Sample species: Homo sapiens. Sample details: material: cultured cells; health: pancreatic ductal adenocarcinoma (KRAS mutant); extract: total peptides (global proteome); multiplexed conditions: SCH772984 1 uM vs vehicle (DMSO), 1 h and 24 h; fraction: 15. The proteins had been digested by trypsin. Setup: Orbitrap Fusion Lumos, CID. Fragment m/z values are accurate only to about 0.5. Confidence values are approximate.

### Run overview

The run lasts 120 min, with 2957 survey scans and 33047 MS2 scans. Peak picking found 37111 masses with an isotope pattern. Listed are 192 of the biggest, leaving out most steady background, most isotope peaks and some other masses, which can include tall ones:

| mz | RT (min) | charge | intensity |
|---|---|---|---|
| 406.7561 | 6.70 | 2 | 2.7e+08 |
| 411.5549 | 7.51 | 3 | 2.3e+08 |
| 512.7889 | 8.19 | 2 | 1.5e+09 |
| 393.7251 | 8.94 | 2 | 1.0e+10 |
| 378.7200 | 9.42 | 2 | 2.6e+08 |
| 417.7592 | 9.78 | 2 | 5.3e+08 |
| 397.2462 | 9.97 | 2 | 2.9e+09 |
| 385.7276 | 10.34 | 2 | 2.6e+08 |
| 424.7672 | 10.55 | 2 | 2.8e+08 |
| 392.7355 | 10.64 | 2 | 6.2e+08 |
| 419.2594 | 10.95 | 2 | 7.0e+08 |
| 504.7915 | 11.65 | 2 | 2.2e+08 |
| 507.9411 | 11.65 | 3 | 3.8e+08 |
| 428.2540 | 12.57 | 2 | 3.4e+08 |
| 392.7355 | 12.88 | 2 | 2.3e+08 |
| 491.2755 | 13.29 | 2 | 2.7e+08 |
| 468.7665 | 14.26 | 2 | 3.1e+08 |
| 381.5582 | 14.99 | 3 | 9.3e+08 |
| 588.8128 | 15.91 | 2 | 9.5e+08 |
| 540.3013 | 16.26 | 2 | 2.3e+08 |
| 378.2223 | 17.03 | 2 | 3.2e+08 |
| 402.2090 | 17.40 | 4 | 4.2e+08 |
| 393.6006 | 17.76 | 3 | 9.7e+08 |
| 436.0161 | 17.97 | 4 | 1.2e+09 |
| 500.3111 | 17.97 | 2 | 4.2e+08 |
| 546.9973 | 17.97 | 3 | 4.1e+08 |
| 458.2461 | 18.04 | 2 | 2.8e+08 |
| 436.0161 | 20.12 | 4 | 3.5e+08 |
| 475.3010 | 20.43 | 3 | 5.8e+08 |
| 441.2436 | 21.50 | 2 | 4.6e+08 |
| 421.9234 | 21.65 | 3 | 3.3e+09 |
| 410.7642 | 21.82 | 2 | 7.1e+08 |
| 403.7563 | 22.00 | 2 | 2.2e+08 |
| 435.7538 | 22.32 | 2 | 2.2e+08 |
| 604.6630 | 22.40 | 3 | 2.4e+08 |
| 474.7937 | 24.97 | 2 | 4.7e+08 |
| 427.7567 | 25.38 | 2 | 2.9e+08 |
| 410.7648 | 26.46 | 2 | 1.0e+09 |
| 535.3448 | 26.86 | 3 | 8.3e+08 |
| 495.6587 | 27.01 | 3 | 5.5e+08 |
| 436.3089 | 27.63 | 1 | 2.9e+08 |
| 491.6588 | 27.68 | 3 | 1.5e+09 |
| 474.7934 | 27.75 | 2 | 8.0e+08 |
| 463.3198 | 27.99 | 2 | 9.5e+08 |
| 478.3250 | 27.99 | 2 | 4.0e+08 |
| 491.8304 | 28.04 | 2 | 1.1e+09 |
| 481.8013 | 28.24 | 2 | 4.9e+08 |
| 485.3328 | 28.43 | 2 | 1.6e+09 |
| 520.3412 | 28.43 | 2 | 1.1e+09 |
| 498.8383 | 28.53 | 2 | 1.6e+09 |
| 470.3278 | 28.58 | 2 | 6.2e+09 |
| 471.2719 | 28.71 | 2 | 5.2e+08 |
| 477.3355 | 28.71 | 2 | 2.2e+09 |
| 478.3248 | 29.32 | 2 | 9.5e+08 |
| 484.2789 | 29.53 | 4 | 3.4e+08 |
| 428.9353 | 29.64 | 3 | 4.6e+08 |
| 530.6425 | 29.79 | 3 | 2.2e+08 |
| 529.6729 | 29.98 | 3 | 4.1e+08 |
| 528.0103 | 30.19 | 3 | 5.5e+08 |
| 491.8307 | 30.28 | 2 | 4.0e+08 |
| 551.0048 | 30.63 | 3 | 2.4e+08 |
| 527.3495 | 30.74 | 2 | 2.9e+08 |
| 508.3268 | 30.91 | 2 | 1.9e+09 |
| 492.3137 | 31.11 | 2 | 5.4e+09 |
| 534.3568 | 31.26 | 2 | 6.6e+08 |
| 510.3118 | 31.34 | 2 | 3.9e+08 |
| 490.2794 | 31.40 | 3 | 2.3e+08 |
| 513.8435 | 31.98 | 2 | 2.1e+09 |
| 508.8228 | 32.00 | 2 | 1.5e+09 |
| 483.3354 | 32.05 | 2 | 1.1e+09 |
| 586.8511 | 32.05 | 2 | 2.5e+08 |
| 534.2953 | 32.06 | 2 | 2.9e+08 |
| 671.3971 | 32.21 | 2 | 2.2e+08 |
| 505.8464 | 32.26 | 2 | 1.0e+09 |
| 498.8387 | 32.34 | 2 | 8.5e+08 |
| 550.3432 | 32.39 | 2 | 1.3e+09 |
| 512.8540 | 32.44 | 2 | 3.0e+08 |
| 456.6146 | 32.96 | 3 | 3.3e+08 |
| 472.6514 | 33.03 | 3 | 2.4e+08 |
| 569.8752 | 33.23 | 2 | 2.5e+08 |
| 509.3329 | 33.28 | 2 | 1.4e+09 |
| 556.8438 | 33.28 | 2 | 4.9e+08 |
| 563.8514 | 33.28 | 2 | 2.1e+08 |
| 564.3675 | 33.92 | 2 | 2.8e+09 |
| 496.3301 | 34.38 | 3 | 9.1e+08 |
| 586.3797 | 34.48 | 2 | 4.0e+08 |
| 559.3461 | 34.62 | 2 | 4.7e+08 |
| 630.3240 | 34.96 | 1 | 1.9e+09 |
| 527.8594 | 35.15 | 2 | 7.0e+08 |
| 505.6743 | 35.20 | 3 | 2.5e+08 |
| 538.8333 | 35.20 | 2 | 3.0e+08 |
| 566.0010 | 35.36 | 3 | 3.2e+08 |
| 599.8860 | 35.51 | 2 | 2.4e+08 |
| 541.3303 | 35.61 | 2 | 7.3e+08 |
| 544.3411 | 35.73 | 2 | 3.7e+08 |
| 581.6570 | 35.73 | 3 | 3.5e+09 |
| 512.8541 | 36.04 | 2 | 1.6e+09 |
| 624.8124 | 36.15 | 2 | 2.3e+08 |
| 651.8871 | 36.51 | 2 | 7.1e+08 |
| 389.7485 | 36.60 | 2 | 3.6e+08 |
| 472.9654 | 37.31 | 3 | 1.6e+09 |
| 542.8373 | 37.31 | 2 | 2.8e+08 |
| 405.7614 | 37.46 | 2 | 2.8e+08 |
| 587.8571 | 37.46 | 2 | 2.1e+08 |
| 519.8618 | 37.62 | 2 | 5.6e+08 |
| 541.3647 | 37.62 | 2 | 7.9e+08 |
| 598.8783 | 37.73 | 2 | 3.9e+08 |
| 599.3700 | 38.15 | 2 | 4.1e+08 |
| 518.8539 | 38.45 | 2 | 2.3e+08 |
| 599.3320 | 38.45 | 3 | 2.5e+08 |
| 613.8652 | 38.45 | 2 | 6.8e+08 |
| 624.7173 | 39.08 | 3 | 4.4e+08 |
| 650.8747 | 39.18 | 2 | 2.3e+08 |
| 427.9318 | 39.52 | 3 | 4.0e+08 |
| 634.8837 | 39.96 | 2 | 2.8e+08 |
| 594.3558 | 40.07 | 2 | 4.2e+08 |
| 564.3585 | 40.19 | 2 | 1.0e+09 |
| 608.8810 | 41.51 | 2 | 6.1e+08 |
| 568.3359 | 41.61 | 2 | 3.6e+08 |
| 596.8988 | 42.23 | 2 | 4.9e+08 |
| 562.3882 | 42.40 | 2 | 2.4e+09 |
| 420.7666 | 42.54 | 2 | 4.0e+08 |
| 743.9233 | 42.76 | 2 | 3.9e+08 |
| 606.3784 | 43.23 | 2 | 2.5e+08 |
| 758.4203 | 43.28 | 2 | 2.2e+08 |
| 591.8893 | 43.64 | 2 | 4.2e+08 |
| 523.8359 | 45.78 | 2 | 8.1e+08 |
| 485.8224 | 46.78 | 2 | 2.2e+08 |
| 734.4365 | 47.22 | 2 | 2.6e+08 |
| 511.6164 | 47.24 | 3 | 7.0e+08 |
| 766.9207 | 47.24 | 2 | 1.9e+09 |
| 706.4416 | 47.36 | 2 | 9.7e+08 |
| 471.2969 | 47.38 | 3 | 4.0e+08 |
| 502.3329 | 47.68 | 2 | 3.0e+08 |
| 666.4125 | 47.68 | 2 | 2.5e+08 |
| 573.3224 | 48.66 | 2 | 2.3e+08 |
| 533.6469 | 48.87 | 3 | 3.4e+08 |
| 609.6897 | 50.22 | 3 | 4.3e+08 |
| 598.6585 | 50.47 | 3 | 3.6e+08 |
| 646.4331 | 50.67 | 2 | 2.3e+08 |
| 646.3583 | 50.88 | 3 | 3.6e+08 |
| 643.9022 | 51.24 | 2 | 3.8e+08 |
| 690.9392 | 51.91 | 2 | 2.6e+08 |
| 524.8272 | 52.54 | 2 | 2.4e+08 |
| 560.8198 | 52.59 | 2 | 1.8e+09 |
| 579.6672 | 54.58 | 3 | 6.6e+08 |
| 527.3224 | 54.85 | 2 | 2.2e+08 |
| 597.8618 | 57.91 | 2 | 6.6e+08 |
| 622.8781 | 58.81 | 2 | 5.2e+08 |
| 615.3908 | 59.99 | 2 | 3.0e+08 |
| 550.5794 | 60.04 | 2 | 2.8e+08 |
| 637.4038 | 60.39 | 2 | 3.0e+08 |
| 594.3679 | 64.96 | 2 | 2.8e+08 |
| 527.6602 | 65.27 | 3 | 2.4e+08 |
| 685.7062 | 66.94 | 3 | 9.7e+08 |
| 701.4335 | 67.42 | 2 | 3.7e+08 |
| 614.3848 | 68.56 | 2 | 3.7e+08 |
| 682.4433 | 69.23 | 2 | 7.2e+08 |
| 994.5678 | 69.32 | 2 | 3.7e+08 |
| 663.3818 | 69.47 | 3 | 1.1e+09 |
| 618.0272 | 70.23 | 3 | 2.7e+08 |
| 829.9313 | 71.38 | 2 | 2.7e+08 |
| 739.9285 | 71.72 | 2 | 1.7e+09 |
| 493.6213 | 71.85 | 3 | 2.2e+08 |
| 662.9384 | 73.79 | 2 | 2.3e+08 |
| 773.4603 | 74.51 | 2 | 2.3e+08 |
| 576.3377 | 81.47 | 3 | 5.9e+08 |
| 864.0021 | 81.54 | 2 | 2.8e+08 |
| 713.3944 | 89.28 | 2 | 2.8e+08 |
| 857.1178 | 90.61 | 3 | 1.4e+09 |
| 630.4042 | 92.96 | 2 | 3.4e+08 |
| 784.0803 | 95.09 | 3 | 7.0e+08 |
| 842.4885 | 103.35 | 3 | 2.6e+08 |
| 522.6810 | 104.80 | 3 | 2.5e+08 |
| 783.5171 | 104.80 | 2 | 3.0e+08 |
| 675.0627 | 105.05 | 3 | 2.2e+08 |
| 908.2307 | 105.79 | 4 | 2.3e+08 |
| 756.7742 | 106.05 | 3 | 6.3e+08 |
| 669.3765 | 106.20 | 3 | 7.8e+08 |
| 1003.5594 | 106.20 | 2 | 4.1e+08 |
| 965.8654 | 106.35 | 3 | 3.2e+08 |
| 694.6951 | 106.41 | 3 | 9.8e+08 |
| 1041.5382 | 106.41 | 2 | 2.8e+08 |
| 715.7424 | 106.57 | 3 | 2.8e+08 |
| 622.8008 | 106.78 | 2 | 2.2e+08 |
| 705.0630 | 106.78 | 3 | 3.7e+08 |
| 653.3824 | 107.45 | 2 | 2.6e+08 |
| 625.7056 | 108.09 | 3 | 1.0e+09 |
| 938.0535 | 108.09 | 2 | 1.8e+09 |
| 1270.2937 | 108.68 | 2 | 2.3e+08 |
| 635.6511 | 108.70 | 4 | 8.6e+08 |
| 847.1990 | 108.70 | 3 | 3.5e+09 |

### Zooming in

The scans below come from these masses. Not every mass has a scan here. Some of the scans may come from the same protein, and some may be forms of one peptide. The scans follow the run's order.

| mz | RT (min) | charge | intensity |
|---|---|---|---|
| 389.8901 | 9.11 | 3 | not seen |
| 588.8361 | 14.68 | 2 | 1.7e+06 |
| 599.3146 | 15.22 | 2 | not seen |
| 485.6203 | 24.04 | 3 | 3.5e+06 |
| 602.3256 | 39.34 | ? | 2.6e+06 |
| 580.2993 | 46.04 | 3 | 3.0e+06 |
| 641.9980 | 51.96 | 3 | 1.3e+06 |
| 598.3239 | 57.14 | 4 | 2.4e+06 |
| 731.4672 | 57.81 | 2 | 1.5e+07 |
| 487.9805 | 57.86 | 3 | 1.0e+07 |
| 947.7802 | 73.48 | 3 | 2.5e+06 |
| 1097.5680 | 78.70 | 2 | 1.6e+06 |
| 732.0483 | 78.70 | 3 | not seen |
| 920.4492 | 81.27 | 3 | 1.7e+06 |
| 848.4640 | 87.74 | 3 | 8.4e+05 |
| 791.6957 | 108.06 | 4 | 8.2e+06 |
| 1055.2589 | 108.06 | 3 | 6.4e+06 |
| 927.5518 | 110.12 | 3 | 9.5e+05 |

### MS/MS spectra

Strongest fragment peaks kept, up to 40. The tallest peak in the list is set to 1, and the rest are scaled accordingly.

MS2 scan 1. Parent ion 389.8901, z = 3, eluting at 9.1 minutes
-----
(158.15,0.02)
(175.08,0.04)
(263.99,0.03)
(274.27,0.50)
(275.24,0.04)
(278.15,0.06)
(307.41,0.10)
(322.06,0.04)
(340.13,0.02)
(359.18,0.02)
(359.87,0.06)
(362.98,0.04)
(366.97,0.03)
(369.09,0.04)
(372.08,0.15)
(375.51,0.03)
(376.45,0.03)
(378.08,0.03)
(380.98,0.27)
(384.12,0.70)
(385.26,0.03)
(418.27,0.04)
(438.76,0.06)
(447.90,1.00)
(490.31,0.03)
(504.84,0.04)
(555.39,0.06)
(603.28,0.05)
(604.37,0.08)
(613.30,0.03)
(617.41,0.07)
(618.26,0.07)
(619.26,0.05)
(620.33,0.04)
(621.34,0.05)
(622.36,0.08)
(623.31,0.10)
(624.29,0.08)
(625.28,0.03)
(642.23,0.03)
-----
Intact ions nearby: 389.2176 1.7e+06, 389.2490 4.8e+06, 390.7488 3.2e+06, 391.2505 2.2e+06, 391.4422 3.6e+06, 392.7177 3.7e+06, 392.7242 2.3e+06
Assignments:
175.08	y(1)
274.27	y(2)
613.30	y(5)
307.41	y(5)(2+)
418.27	b(1)
555.39	b(2)
447.90	b(5)(2+)
372.08	y(3)-NH3
384.12	precursor-H2O(3+)
Suggested sequence: [TMTpro]-LHSHDVR
How sure: good
Source protein: Stromal cell-derived factor 2 (SDF2, Q99470)

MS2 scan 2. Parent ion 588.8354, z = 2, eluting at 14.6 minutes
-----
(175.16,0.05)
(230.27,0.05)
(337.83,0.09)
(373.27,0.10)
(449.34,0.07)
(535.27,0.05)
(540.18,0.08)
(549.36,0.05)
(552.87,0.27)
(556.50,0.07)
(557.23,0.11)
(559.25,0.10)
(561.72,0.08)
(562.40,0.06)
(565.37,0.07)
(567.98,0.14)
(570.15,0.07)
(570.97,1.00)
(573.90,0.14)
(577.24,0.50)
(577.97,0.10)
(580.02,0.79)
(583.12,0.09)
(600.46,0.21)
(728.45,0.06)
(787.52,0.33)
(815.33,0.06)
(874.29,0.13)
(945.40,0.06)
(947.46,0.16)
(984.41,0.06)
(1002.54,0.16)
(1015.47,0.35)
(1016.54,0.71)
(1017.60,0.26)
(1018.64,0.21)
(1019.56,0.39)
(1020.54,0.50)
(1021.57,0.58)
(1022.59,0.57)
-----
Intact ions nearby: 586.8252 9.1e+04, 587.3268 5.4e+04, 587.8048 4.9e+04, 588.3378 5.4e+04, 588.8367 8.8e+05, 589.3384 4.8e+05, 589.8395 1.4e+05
Assignments:
175.16	y(1)
600.46	y(5)
728.45	y(6)
815.33	y(7)
449.34	b(2)
577.24	b(3)
787.52	b(5)
874.29	b(6)
1002.54	b(7)
373.27	y(3)-NH3
559.25	b(3)-H2O
984.41	b(7)-H2O
549.36	a(3)
580.02	precursor-H2O(2+)
Suggested sequence: [TMTpro]-GSQPLSQR
How sure: firm
Source protein: Tectonin beta-propeller repeat-containing protein 2 (TECPR2, O15040)

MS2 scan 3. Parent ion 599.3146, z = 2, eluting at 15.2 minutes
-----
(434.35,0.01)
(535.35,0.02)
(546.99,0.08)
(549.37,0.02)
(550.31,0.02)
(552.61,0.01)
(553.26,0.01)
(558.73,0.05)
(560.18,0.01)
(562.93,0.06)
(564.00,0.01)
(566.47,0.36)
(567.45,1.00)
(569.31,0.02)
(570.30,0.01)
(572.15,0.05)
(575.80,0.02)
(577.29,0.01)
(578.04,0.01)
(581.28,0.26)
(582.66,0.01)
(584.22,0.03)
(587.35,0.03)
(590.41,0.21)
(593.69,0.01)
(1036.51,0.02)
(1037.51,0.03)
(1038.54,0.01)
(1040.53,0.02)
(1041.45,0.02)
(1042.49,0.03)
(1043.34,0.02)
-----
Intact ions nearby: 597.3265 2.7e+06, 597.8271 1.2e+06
Assignments: nothing assigned
Suggested sequence: unassigned

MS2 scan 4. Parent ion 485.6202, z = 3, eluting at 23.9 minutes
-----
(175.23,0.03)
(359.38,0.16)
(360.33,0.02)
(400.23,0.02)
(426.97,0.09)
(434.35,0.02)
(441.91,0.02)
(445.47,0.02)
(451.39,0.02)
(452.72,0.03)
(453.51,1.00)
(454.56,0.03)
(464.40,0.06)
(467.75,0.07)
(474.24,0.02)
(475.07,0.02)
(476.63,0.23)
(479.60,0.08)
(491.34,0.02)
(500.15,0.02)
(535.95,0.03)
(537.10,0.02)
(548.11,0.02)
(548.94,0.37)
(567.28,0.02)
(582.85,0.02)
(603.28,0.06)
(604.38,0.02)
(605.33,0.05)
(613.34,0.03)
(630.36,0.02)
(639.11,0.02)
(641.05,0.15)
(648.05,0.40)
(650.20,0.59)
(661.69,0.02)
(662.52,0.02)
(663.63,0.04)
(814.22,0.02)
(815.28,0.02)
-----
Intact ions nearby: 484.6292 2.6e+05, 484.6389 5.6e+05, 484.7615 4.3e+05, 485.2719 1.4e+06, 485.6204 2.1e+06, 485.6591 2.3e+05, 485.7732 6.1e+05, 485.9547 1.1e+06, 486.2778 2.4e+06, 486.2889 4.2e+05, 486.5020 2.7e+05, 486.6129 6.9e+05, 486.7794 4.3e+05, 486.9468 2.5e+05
Assignments:
175.23	y(1)
359.38	y(3)
474.24	y(4)
603.28	y(5)
426.97	b(2)(2+)
548.94	b(4)(2+)
605.33	b(5)(2+)
641.05	b(6)(2+)
360.33	y(3)+i
604.38	y(5)+i
Suggested sequence: [TMTpro]-K[TMTpro]DEDIAR
How sure: good
Source protein: Coiled-coil domain-containing protein 50 (CCDC50, Q8IVM0)

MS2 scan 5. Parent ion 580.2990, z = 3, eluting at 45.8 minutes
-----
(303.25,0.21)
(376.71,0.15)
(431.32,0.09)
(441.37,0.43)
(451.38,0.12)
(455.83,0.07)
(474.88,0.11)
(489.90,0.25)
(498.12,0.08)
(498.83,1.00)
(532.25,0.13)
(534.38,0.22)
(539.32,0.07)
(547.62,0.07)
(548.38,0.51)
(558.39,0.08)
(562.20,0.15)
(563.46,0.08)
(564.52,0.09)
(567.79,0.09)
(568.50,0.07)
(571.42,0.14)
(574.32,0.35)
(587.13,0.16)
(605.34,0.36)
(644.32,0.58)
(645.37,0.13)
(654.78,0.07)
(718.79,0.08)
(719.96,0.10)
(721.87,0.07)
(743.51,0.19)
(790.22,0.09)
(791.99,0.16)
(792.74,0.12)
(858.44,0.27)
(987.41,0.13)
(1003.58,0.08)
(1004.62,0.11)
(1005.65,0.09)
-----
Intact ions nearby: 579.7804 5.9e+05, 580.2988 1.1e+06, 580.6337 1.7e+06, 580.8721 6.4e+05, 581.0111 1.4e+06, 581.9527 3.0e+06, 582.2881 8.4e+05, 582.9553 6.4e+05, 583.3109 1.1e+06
Assignments:
303.25	y(3)
431.32	y(4)
644.32	y(7)
743.51	y(8)
858.44	y(9)
987.41	y(10)
376.71	b(3)(2+)
441.37	b(4)(2+)
498.83	b(5)(2+)
548.38	b(6)(2+)
654.78	b(9)(2+)
718.79	b(10)(2+)
539.32	b(6)-H2O(2+)
567.79	y(11)(2+) or b(7)-H2O(2+)
587.13	y(6) or b(2)-H2O
605.34	b(2) or b(8)(2+)
574.32	precursor-H2O(3+)
645.37	y(7)+i
Suggested sequence: [TMTpro]-YHFEDVGGVQGAR
How sure: firm
Source protein: Ran guanine nucleotide release factor (RANGRF, Q9HD47)

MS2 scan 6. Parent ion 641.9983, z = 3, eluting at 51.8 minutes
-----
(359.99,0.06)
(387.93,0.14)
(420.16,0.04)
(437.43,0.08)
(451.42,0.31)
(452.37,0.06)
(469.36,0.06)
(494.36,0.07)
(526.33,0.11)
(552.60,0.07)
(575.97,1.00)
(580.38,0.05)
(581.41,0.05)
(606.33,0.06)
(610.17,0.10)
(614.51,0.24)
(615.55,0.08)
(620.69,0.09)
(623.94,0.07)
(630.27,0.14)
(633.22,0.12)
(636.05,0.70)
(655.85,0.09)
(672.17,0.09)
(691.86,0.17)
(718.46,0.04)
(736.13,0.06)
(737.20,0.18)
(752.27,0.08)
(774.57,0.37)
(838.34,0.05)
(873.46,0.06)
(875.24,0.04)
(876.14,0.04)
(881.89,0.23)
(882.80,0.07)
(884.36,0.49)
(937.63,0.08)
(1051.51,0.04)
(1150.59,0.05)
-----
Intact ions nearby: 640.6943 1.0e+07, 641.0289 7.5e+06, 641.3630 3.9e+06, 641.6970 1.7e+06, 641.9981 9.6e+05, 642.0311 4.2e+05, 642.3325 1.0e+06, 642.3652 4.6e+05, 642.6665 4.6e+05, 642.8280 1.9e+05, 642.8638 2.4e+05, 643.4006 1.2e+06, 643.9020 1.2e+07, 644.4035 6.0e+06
Assignments:
451.42	y(1)
614.51	y(2)
774.57	y(3)
387.93	y(3)(2+)
873.46	y(4)
437.43	y(4)(2+)
494.36	y(5)(2+)
838.34	b(5)
420.16	b(5)(2+)
937.63	b(6)
469.36	b(6)(2+)
1051.51	b(7)
526.33	b(7)(2+)
1150.59	b(8)
575.97	b(8)(2+)
655.85	b(9)(2+)
636.05	precursor-H2O(3+)
452.37	y(1)+i
615.55	y(2)+i
Suggested sequence: [TMTpro]-AM[Oxidation]EGEVNVC[Carbamidomethyl]YK[TMTpro]
How sure: firm
Source protein: THO complex subunit 5 (THOC5, Q13769)

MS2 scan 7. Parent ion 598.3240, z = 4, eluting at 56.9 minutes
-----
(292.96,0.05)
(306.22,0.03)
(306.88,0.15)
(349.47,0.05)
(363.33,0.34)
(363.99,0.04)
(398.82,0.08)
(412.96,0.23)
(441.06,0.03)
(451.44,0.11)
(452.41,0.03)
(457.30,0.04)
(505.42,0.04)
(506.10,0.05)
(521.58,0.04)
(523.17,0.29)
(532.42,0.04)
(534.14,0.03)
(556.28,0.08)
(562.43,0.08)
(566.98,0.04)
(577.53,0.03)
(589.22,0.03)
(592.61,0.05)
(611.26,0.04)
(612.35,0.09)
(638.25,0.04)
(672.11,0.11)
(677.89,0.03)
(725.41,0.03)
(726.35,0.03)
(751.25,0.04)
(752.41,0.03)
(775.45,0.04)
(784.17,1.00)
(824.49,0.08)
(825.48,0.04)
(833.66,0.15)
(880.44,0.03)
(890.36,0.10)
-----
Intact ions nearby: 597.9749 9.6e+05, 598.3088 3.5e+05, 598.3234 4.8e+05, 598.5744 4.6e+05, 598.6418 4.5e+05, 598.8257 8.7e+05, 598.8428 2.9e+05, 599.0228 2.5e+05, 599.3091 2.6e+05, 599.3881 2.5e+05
Assignments:
677.89	y(11)(2+)
784.17	y(13)(2+)
523.17	y(13)(3+)
833.66	y(14)(2+)
556.28	y(14)(3+)
890.36	y(15)(2+)
612.35	b(3)
306.88	b(3)(2+)
725.41	b(4)
363.33	b(4)(2+)
824.49	b(5)
412.96	b(5)(2+)
825.48	b(5)+i
Suggested sequence: [TMTpro]-HGLLVPN[Deamidated]NTTDQELQHIR
How sure: speculative
Alternatives: [TMTpro]-HGLLVPNN[Deamidated]TTDQELQHIR - speculative; [TMTpro]-HGLLVPNNTTDQELQ[Deamidated]HIR - speculative
The peaks do not settle the modification site.
Source protein: Eukaryotic translation initiation factor 6 (EIF6, P56537), if the peptide is right

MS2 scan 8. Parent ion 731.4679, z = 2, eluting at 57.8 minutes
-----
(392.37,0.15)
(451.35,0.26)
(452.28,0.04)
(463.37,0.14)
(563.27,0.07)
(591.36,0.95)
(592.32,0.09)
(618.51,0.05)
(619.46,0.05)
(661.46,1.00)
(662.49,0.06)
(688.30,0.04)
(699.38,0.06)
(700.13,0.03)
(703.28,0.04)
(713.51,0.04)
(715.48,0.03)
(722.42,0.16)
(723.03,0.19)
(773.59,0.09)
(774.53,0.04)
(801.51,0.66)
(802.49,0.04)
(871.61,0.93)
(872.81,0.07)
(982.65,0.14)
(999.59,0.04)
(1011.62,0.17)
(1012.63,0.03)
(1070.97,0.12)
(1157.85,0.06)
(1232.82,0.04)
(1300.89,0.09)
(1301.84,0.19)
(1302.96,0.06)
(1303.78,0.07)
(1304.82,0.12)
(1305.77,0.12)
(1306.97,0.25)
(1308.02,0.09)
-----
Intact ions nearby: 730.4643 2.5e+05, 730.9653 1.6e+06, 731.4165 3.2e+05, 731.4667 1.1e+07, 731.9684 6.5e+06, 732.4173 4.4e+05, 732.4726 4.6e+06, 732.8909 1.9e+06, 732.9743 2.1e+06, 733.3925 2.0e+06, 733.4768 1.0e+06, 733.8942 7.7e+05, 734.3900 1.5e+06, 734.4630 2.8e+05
Assignments:
451.35	y(1)
661.46	y(3)
871.61	y(5)
999.59	y(6)
392.37	b(1)
463.37	b(2)
591.36	b(3)
688.30	b(4)
801.51	b(5)
1011.62	b(7)
982.65	y(6)-NH3
563.27	a(3)
773.59	a(5)
722.42	precursor-H2O(2+)
452.28	y(1)+i
592.32	b(3)+i
662.49	y(3)+i
802.49	b(5)+i
1012.63	b(7)+i
Suggested sequence: [TMTpro]-SAQPLPLK[TMTpro]
How sure: firm
Source protein: Apoptotic chromatin condensation inducer in the nucleus (ACIN1, Q9UKV3)

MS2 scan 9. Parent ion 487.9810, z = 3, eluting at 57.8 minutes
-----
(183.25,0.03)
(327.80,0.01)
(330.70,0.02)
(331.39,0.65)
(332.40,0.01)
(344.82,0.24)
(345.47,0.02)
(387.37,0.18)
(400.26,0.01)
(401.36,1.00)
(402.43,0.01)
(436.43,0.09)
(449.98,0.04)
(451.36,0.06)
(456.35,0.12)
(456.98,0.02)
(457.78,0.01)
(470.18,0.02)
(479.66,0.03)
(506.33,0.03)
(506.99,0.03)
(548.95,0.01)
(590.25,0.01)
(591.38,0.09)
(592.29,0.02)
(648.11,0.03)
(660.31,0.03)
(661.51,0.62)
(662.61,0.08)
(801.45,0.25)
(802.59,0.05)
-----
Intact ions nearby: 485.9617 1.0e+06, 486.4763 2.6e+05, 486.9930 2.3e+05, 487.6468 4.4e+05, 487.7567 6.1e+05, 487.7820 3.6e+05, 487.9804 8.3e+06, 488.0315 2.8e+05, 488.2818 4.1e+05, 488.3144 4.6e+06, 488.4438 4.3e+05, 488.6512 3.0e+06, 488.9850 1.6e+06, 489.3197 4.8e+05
The same neutral mass as scan 8, in a different charge state and at about the same time. The peaks in common include scan 8's b(3), b(5), y(1) and y(3).
Assignments:
451.36	y(1)
661.51	y(3)
331.39	y(3)(2+)
436.43	y(5)(2+)
591.38	b(3)
344.82	b(4)(2+)
801.45	b(5)
401.36	b(5)(2+)
449.98	b(6)(2+)
506.33	b(7)(2+)
592.29	b(3)+i
662.61	y(3)+i
802.59	b(5)+i
Suggested sequence: [TMTpro]-SAQPLPLK[TMTpro]
How sure: firm
Source protein: Apoptotic chromatin condensation inducer in the nucleus (ACIN1, Q9UKV3)

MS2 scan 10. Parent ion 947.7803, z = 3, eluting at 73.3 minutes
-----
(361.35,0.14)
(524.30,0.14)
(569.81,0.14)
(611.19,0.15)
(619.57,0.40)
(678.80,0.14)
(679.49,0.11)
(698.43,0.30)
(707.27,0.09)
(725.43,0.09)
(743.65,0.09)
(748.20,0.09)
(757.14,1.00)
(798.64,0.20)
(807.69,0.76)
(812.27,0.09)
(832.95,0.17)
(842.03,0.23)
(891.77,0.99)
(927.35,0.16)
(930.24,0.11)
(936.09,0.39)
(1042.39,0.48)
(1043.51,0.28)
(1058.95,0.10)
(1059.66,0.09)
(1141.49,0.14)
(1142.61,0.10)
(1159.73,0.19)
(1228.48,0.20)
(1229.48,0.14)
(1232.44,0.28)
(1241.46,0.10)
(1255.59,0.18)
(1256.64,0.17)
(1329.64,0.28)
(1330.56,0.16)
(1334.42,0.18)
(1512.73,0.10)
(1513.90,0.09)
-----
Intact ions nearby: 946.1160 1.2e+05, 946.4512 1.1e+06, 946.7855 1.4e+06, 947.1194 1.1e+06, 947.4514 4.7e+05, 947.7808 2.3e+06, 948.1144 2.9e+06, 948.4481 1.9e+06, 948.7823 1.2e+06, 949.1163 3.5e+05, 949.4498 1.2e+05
Assignments:
524.30	y(3)
611.19	y(4)
725.43	y(5)
812.27	y(6)
927.35	y(7)
1042.39	y(8)
1141.49	y(9)
1228.48	y(10)
1329.64	y(11)
743.65	y(13)(2+)
1255.59	b(10)
678.80	b(11)(2+)
1512.73	b(13)
757.14	b(13)(2+)
807.69	b(14)(2+)
1058.95	b(19)(2+)
1159.73	b(21)(2+)
1241.46	b(22)(2+)
1334.42	b(23)(2+)
698.43	b(12)-H2O(2+)
798.64	b(14)-H2O(2+)
842.03	b(15)-H2O(2+)
891.77	b(16)-H2O(2+)
707.27	y(5)-H2O or b(12)(2+)
1142.61	y(9)+i
1229.48	y(10)+i
1256.64	b(10)+i
1330.56	y(11)+i
1513.90	b(13)+i
Suggested sequence: [TMTpro]-YGSGSGQQSVTGVTSVDDSNSYWR
How sure: firm
Source protein: Stromal cell-derived factor 2 (SDF2, Q99470)

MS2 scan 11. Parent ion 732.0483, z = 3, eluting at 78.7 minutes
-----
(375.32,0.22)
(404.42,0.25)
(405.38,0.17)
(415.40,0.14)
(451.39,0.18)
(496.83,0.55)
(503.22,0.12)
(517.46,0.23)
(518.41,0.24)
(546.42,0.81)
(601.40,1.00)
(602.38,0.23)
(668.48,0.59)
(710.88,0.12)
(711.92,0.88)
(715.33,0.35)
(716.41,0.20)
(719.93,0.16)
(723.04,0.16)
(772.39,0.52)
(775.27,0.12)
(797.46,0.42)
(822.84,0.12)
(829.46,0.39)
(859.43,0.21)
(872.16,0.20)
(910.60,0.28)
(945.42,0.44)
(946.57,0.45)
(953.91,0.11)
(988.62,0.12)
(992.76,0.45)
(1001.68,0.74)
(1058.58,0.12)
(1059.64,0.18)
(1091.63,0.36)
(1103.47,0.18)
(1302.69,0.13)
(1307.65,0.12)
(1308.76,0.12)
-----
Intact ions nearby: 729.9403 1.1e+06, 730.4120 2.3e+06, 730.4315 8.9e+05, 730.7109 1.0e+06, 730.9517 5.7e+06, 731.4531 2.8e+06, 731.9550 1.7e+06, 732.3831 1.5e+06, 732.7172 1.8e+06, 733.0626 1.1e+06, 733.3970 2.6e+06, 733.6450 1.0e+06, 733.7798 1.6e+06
Assignments:
375.32	y(3)
601.40	y(5)
715.33	y(6)
772.39	y(7)
859.43	y(8)
1103.47	y(10)
829.46	b(5)
415.40	b(5)(2+)
496.83	b(6)(2+)
1091.63	b(7)
546.42	b(7)(2+)
668.48	b(9)(2+)
711.92	b(10)(2+)
797.46	b(12)(2+)
910.60	b(14)(2+)
953.91	b(15)(2+)
1001.68	b(16)-H2O(2+)
602.38	y(5)+i
Suggested sequence: [TMTpro]-PSNILYVDESGNPESIR
How sure: firm
Source protein: Ribosomal protein S6 kinase alpha-3 (RPS6KA3, P51812)

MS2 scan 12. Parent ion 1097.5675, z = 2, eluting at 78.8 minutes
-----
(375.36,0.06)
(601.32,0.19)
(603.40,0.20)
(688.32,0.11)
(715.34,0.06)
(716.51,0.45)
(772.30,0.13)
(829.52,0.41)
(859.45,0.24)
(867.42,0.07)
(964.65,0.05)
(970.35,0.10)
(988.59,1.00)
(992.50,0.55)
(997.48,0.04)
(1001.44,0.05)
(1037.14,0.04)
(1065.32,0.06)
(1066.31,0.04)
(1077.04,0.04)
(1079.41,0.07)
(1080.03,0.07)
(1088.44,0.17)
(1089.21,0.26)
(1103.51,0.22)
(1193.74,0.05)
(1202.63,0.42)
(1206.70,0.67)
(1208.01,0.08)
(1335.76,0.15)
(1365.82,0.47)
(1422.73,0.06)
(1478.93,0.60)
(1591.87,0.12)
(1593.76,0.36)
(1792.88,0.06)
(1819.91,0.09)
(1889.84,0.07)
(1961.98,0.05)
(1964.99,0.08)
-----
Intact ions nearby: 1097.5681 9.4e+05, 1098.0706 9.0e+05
The same neutral mass as scan 11, in a different charge state and at about the same time. Recurring here: scan 11's b(5), y(3), y(5), y(6), y(7), y(8) and y(10).
Assignments:
375.36	y(3)
601.32	y(5)
715.34	y(6)
772.30	y(7)
859.45	y(8)
988.59	y(9)
1103.51	y(10)
1202.63	y(11)
1365.82	y(12)
1478.93	y(13)
1591.87	y(14)
1792.88	y(16)
603.40	b(3)
716.51	b(4)
829.52	b(5)
992.50	b(6)
1206.70	b(8)
1335.76	b(9)
1422.73	b(10)
1593.76	b(12)
1819.91	b(14)
970.35	y(9)-H2O
1889.84	b(15)-NH3
688.32	a(4)
964.65	a(6)
1088.44	precursor-H2O(2+)
Suggested sequence: [TMTpro]-PSNILYVDESGNPESIR
How sure: firm
Source protein: Ribosomal protein S6 kinase alpha-3 (RPS6KA3, P51812)

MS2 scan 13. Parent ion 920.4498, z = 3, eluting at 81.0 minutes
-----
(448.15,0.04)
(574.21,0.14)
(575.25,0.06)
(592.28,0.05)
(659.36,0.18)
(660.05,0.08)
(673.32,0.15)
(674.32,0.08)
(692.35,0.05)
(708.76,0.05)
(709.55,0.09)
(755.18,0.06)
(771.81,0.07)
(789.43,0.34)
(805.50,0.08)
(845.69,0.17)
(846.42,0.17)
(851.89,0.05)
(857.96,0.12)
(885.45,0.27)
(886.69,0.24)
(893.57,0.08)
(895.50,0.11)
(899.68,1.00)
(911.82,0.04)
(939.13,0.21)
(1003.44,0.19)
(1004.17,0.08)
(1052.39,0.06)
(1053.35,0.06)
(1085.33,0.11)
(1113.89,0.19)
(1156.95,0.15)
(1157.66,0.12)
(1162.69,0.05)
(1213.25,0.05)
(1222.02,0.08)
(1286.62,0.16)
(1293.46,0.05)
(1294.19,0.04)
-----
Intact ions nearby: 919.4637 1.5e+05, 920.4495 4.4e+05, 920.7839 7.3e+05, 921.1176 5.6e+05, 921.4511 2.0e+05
Assignments:
574.21	y(4)
673.32	y(5)
885.45	y(7)
659.36	y(8)(2+)
789.43	y(10)(2+)
845.69	y(11)(2+)
895.50	y(12)(2+)
1003.44	y(14)(2+)
1156.95	y(17)(2+)
448.15	b(3)
755.18	b(6)
1293.46	b(19)(2+)
1052.39	b(9)-H2O
575.25	y(4)+i
674.32	y(5)+i
Suggested sequence: [Acetyl]-M[Oxidation]EESGYESVLC[Carbamidomethyl]VK[TMTpro]PDVHVYR
How sure: firm
Source protein: Adaptin ear-binding coat-associated protein 2 (NECAP2, Q9NVZ3)

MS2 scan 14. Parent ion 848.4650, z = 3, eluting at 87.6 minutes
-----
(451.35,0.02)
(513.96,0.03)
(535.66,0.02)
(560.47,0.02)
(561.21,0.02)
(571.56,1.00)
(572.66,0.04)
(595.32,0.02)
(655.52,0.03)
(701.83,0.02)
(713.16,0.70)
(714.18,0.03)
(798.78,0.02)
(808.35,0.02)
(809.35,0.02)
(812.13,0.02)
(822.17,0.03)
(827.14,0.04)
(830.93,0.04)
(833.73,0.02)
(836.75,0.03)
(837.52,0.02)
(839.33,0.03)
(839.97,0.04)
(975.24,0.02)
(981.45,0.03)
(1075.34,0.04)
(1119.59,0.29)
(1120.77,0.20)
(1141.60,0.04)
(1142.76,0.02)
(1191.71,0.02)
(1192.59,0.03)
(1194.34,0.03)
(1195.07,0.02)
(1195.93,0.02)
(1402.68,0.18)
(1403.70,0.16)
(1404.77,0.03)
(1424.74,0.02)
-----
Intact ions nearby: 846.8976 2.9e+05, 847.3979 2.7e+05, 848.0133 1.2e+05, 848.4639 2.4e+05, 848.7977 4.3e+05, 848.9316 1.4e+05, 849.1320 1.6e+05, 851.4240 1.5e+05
Assignments:
595.32	y(5)
808.35	y(7)
1119.59	y(10)
560.47	y(10)(2+)
1402.68	y(13)
701.83	y(13)(2+)
513.96	b(6)(2+)
1141.60	b(7)
571.56	b(7)(2+)
655.52	b(9)(2+)
1424.74	b(10)
713.16	b(10)(2+)
975.24	b(15)(2+)
1075.34	b(17)(2+)
1120.77	y(10)+i
1142.76	b(7)+i
1403.70	y(13)+i
Suggested sequence: [TMTpro]-ERPIILDPADPTLNVAEGYR
How sure: good
Source protein: 2'-5'-oligoadenylate synthase-like protein (OASL, Q15646)

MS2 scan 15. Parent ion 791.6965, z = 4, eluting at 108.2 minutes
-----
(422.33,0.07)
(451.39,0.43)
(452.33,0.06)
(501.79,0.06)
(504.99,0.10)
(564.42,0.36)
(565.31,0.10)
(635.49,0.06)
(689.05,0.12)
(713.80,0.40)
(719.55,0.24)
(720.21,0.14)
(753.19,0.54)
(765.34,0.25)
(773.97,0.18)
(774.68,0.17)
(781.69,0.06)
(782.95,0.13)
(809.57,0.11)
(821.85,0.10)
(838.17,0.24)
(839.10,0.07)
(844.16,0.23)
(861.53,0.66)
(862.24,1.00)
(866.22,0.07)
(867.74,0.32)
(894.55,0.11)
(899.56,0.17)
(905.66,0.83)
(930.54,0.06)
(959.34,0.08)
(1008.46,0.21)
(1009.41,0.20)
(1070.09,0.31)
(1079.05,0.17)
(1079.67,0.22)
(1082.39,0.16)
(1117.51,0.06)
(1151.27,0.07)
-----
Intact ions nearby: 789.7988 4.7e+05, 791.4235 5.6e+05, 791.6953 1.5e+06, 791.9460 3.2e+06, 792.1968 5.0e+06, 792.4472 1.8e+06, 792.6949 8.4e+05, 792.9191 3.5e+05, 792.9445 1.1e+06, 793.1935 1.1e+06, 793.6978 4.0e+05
Assignments:
451.39	y(1)
564.42	y(2)
635.49	y(3)
689.05	y(10)(2+)
773.97	y(12)(2+)
866.22	y(14)(2+)
930.54	y(15)(2+)
1079.05	y(18)(2+)
861.53	b(6)
504.99	b(7)(2+)
753.19	b(12)(2+)
809.57	b(13)(2+)
838.17	b(14)(2+)
894.55	b(15)(2+)
959.34	b(16)(2+)
1082.39	b(18)(2+)
719.55	y(4)-NH3 or y(18)(3+)
1008.46	b(7) or b(17)(2+)
452.33	y(1)+i
565.31	y(2)+i
Suggested sequence: [TMTpro]-GVEITGFPEAQALGLEVFHAGTALK[TMTpro]
How sure: good
Source protein: Trifunctional purine biosynthetic protein adenosine-3 (GART, P22102)

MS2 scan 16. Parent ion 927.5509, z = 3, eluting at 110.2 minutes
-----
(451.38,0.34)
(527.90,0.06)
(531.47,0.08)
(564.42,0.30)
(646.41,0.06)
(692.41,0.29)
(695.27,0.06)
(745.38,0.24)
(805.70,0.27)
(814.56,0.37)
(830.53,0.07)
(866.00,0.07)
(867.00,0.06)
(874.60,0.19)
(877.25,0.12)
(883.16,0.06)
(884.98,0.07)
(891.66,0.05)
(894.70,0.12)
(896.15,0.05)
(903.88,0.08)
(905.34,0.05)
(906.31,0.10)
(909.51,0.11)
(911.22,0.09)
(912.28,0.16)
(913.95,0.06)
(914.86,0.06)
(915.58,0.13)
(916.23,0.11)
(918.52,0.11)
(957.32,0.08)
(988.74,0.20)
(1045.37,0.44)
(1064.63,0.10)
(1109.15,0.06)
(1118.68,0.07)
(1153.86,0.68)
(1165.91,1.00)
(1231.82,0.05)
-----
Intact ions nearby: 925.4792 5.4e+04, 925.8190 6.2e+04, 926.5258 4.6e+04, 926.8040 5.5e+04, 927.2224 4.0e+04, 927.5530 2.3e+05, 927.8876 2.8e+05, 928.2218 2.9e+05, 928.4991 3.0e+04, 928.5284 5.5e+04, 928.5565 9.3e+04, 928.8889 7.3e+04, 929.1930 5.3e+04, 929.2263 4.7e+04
Assignments:
451.38	y(1)
564.42	y(2)
692.41	y(3)
805.70	y(4)
1118.68	y(7)
1231.82	y(8)
814.56	y(12)(2+)
531.47	b(2)
646.41	b(3)
745.38	b(4)
1153.86	b(8)
988.74	b(16)(2+)
1045.37	b(17)(2+)
1109.15	b(18)(2+)
1165.91	b(19)(2+)
915.58	y(5)-H2O or b(15)-H2O(2+)
Suggested sequence: [TMTpro]-LIDVPDPVPALDLGQQLQLK[TMTpro]
How sure: firm
Source protein: Homeobox protein cut-like 1 (CUX1, P39880)

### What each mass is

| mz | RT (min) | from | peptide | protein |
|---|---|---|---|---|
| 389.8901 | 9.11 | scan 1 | [TMTpro]-LHSHDVR | SDF2 |
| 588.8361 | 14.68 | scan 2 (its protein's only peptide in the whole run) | [TMTpro]-GSQPLSQR | TECPR2 (rests on one peptide) |
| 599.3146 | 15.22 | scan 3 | unknown | - |
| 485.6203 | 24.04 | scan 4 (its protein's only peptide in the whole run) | [TMTpro]-K[TMTpro]DEDIAR | CCDC50 (rests on one peptide) |
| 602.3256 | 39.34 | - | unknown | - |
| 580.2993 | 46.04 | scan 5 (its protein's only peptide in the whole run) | [TMTpro]-YHFEDVGGVQGAR | RANGRF (rests on one peptide) |
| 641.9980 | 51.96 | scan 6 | [TMTpro]-AM[Oxidation]EGEVNVC[Carbamidomethyl]YK[TMTpro] | THOC5 |
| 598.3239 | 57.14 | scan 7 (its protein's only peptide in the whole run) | [TMTpro]-HGLLVPN[Deamidated]NTTDQELQHIR (only a guess) | EIF6, if the peptide is right (rests on one peptide) |
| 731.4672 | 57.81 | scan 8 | [TMTpro]-SAQPLPLK[TMTpro] | ACIN1 |
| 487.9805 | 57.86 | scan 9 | [TMTpro]-SAQPLPLK[TMTpro] | ACIN1 |
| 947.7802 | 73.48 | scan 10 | [TMTpro]-YGSGSGQQSVTGVTSVDDSNSYWR | SDF2 |
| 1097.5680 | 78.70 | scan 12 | [TMTpro]-PSNILYVDESGNPESIR | RPS6KA3 |
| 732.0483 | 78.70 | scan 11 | [TMTpro]-PSNILYVDESGNPESIR | RPS6KA3 |
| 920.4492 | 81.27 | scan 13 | [Acetyl]-M[Oxidation]EESGYESVLC[Carbamidomethyl]VK[TMTpro]PDVHVYR | NECAP2 |
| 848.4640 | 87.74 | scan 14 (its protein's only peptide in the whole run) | [TMTpro]-ERPIILDPADPTLNVAEGYR | OASL (rests on one peptide) |
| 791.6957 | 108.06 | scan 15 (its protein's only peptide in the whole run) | [TMTpro]-GVEITGFPEAQALGLEVFHAGTALK[TMTpro] | GART (rests on one peptide) |
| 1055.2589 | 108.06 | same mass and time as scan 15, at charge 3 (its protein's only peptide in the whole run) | [TMTpro]-GVEITGFPEAQALGLEVFHAGTALK[TMTpro] | GART (rests on one peptide) |
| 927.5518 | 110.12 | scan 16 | [TMTpro]-LIDVPDPVPALDLGQQLQLK[TMTpro] | CUX1 |

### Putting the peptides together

- Scans 1 and 10: 2 peptides of Stromal cell-derived factor 2 (SDF2, Q99470). These scans cover residues 41-71 of its 211 residues.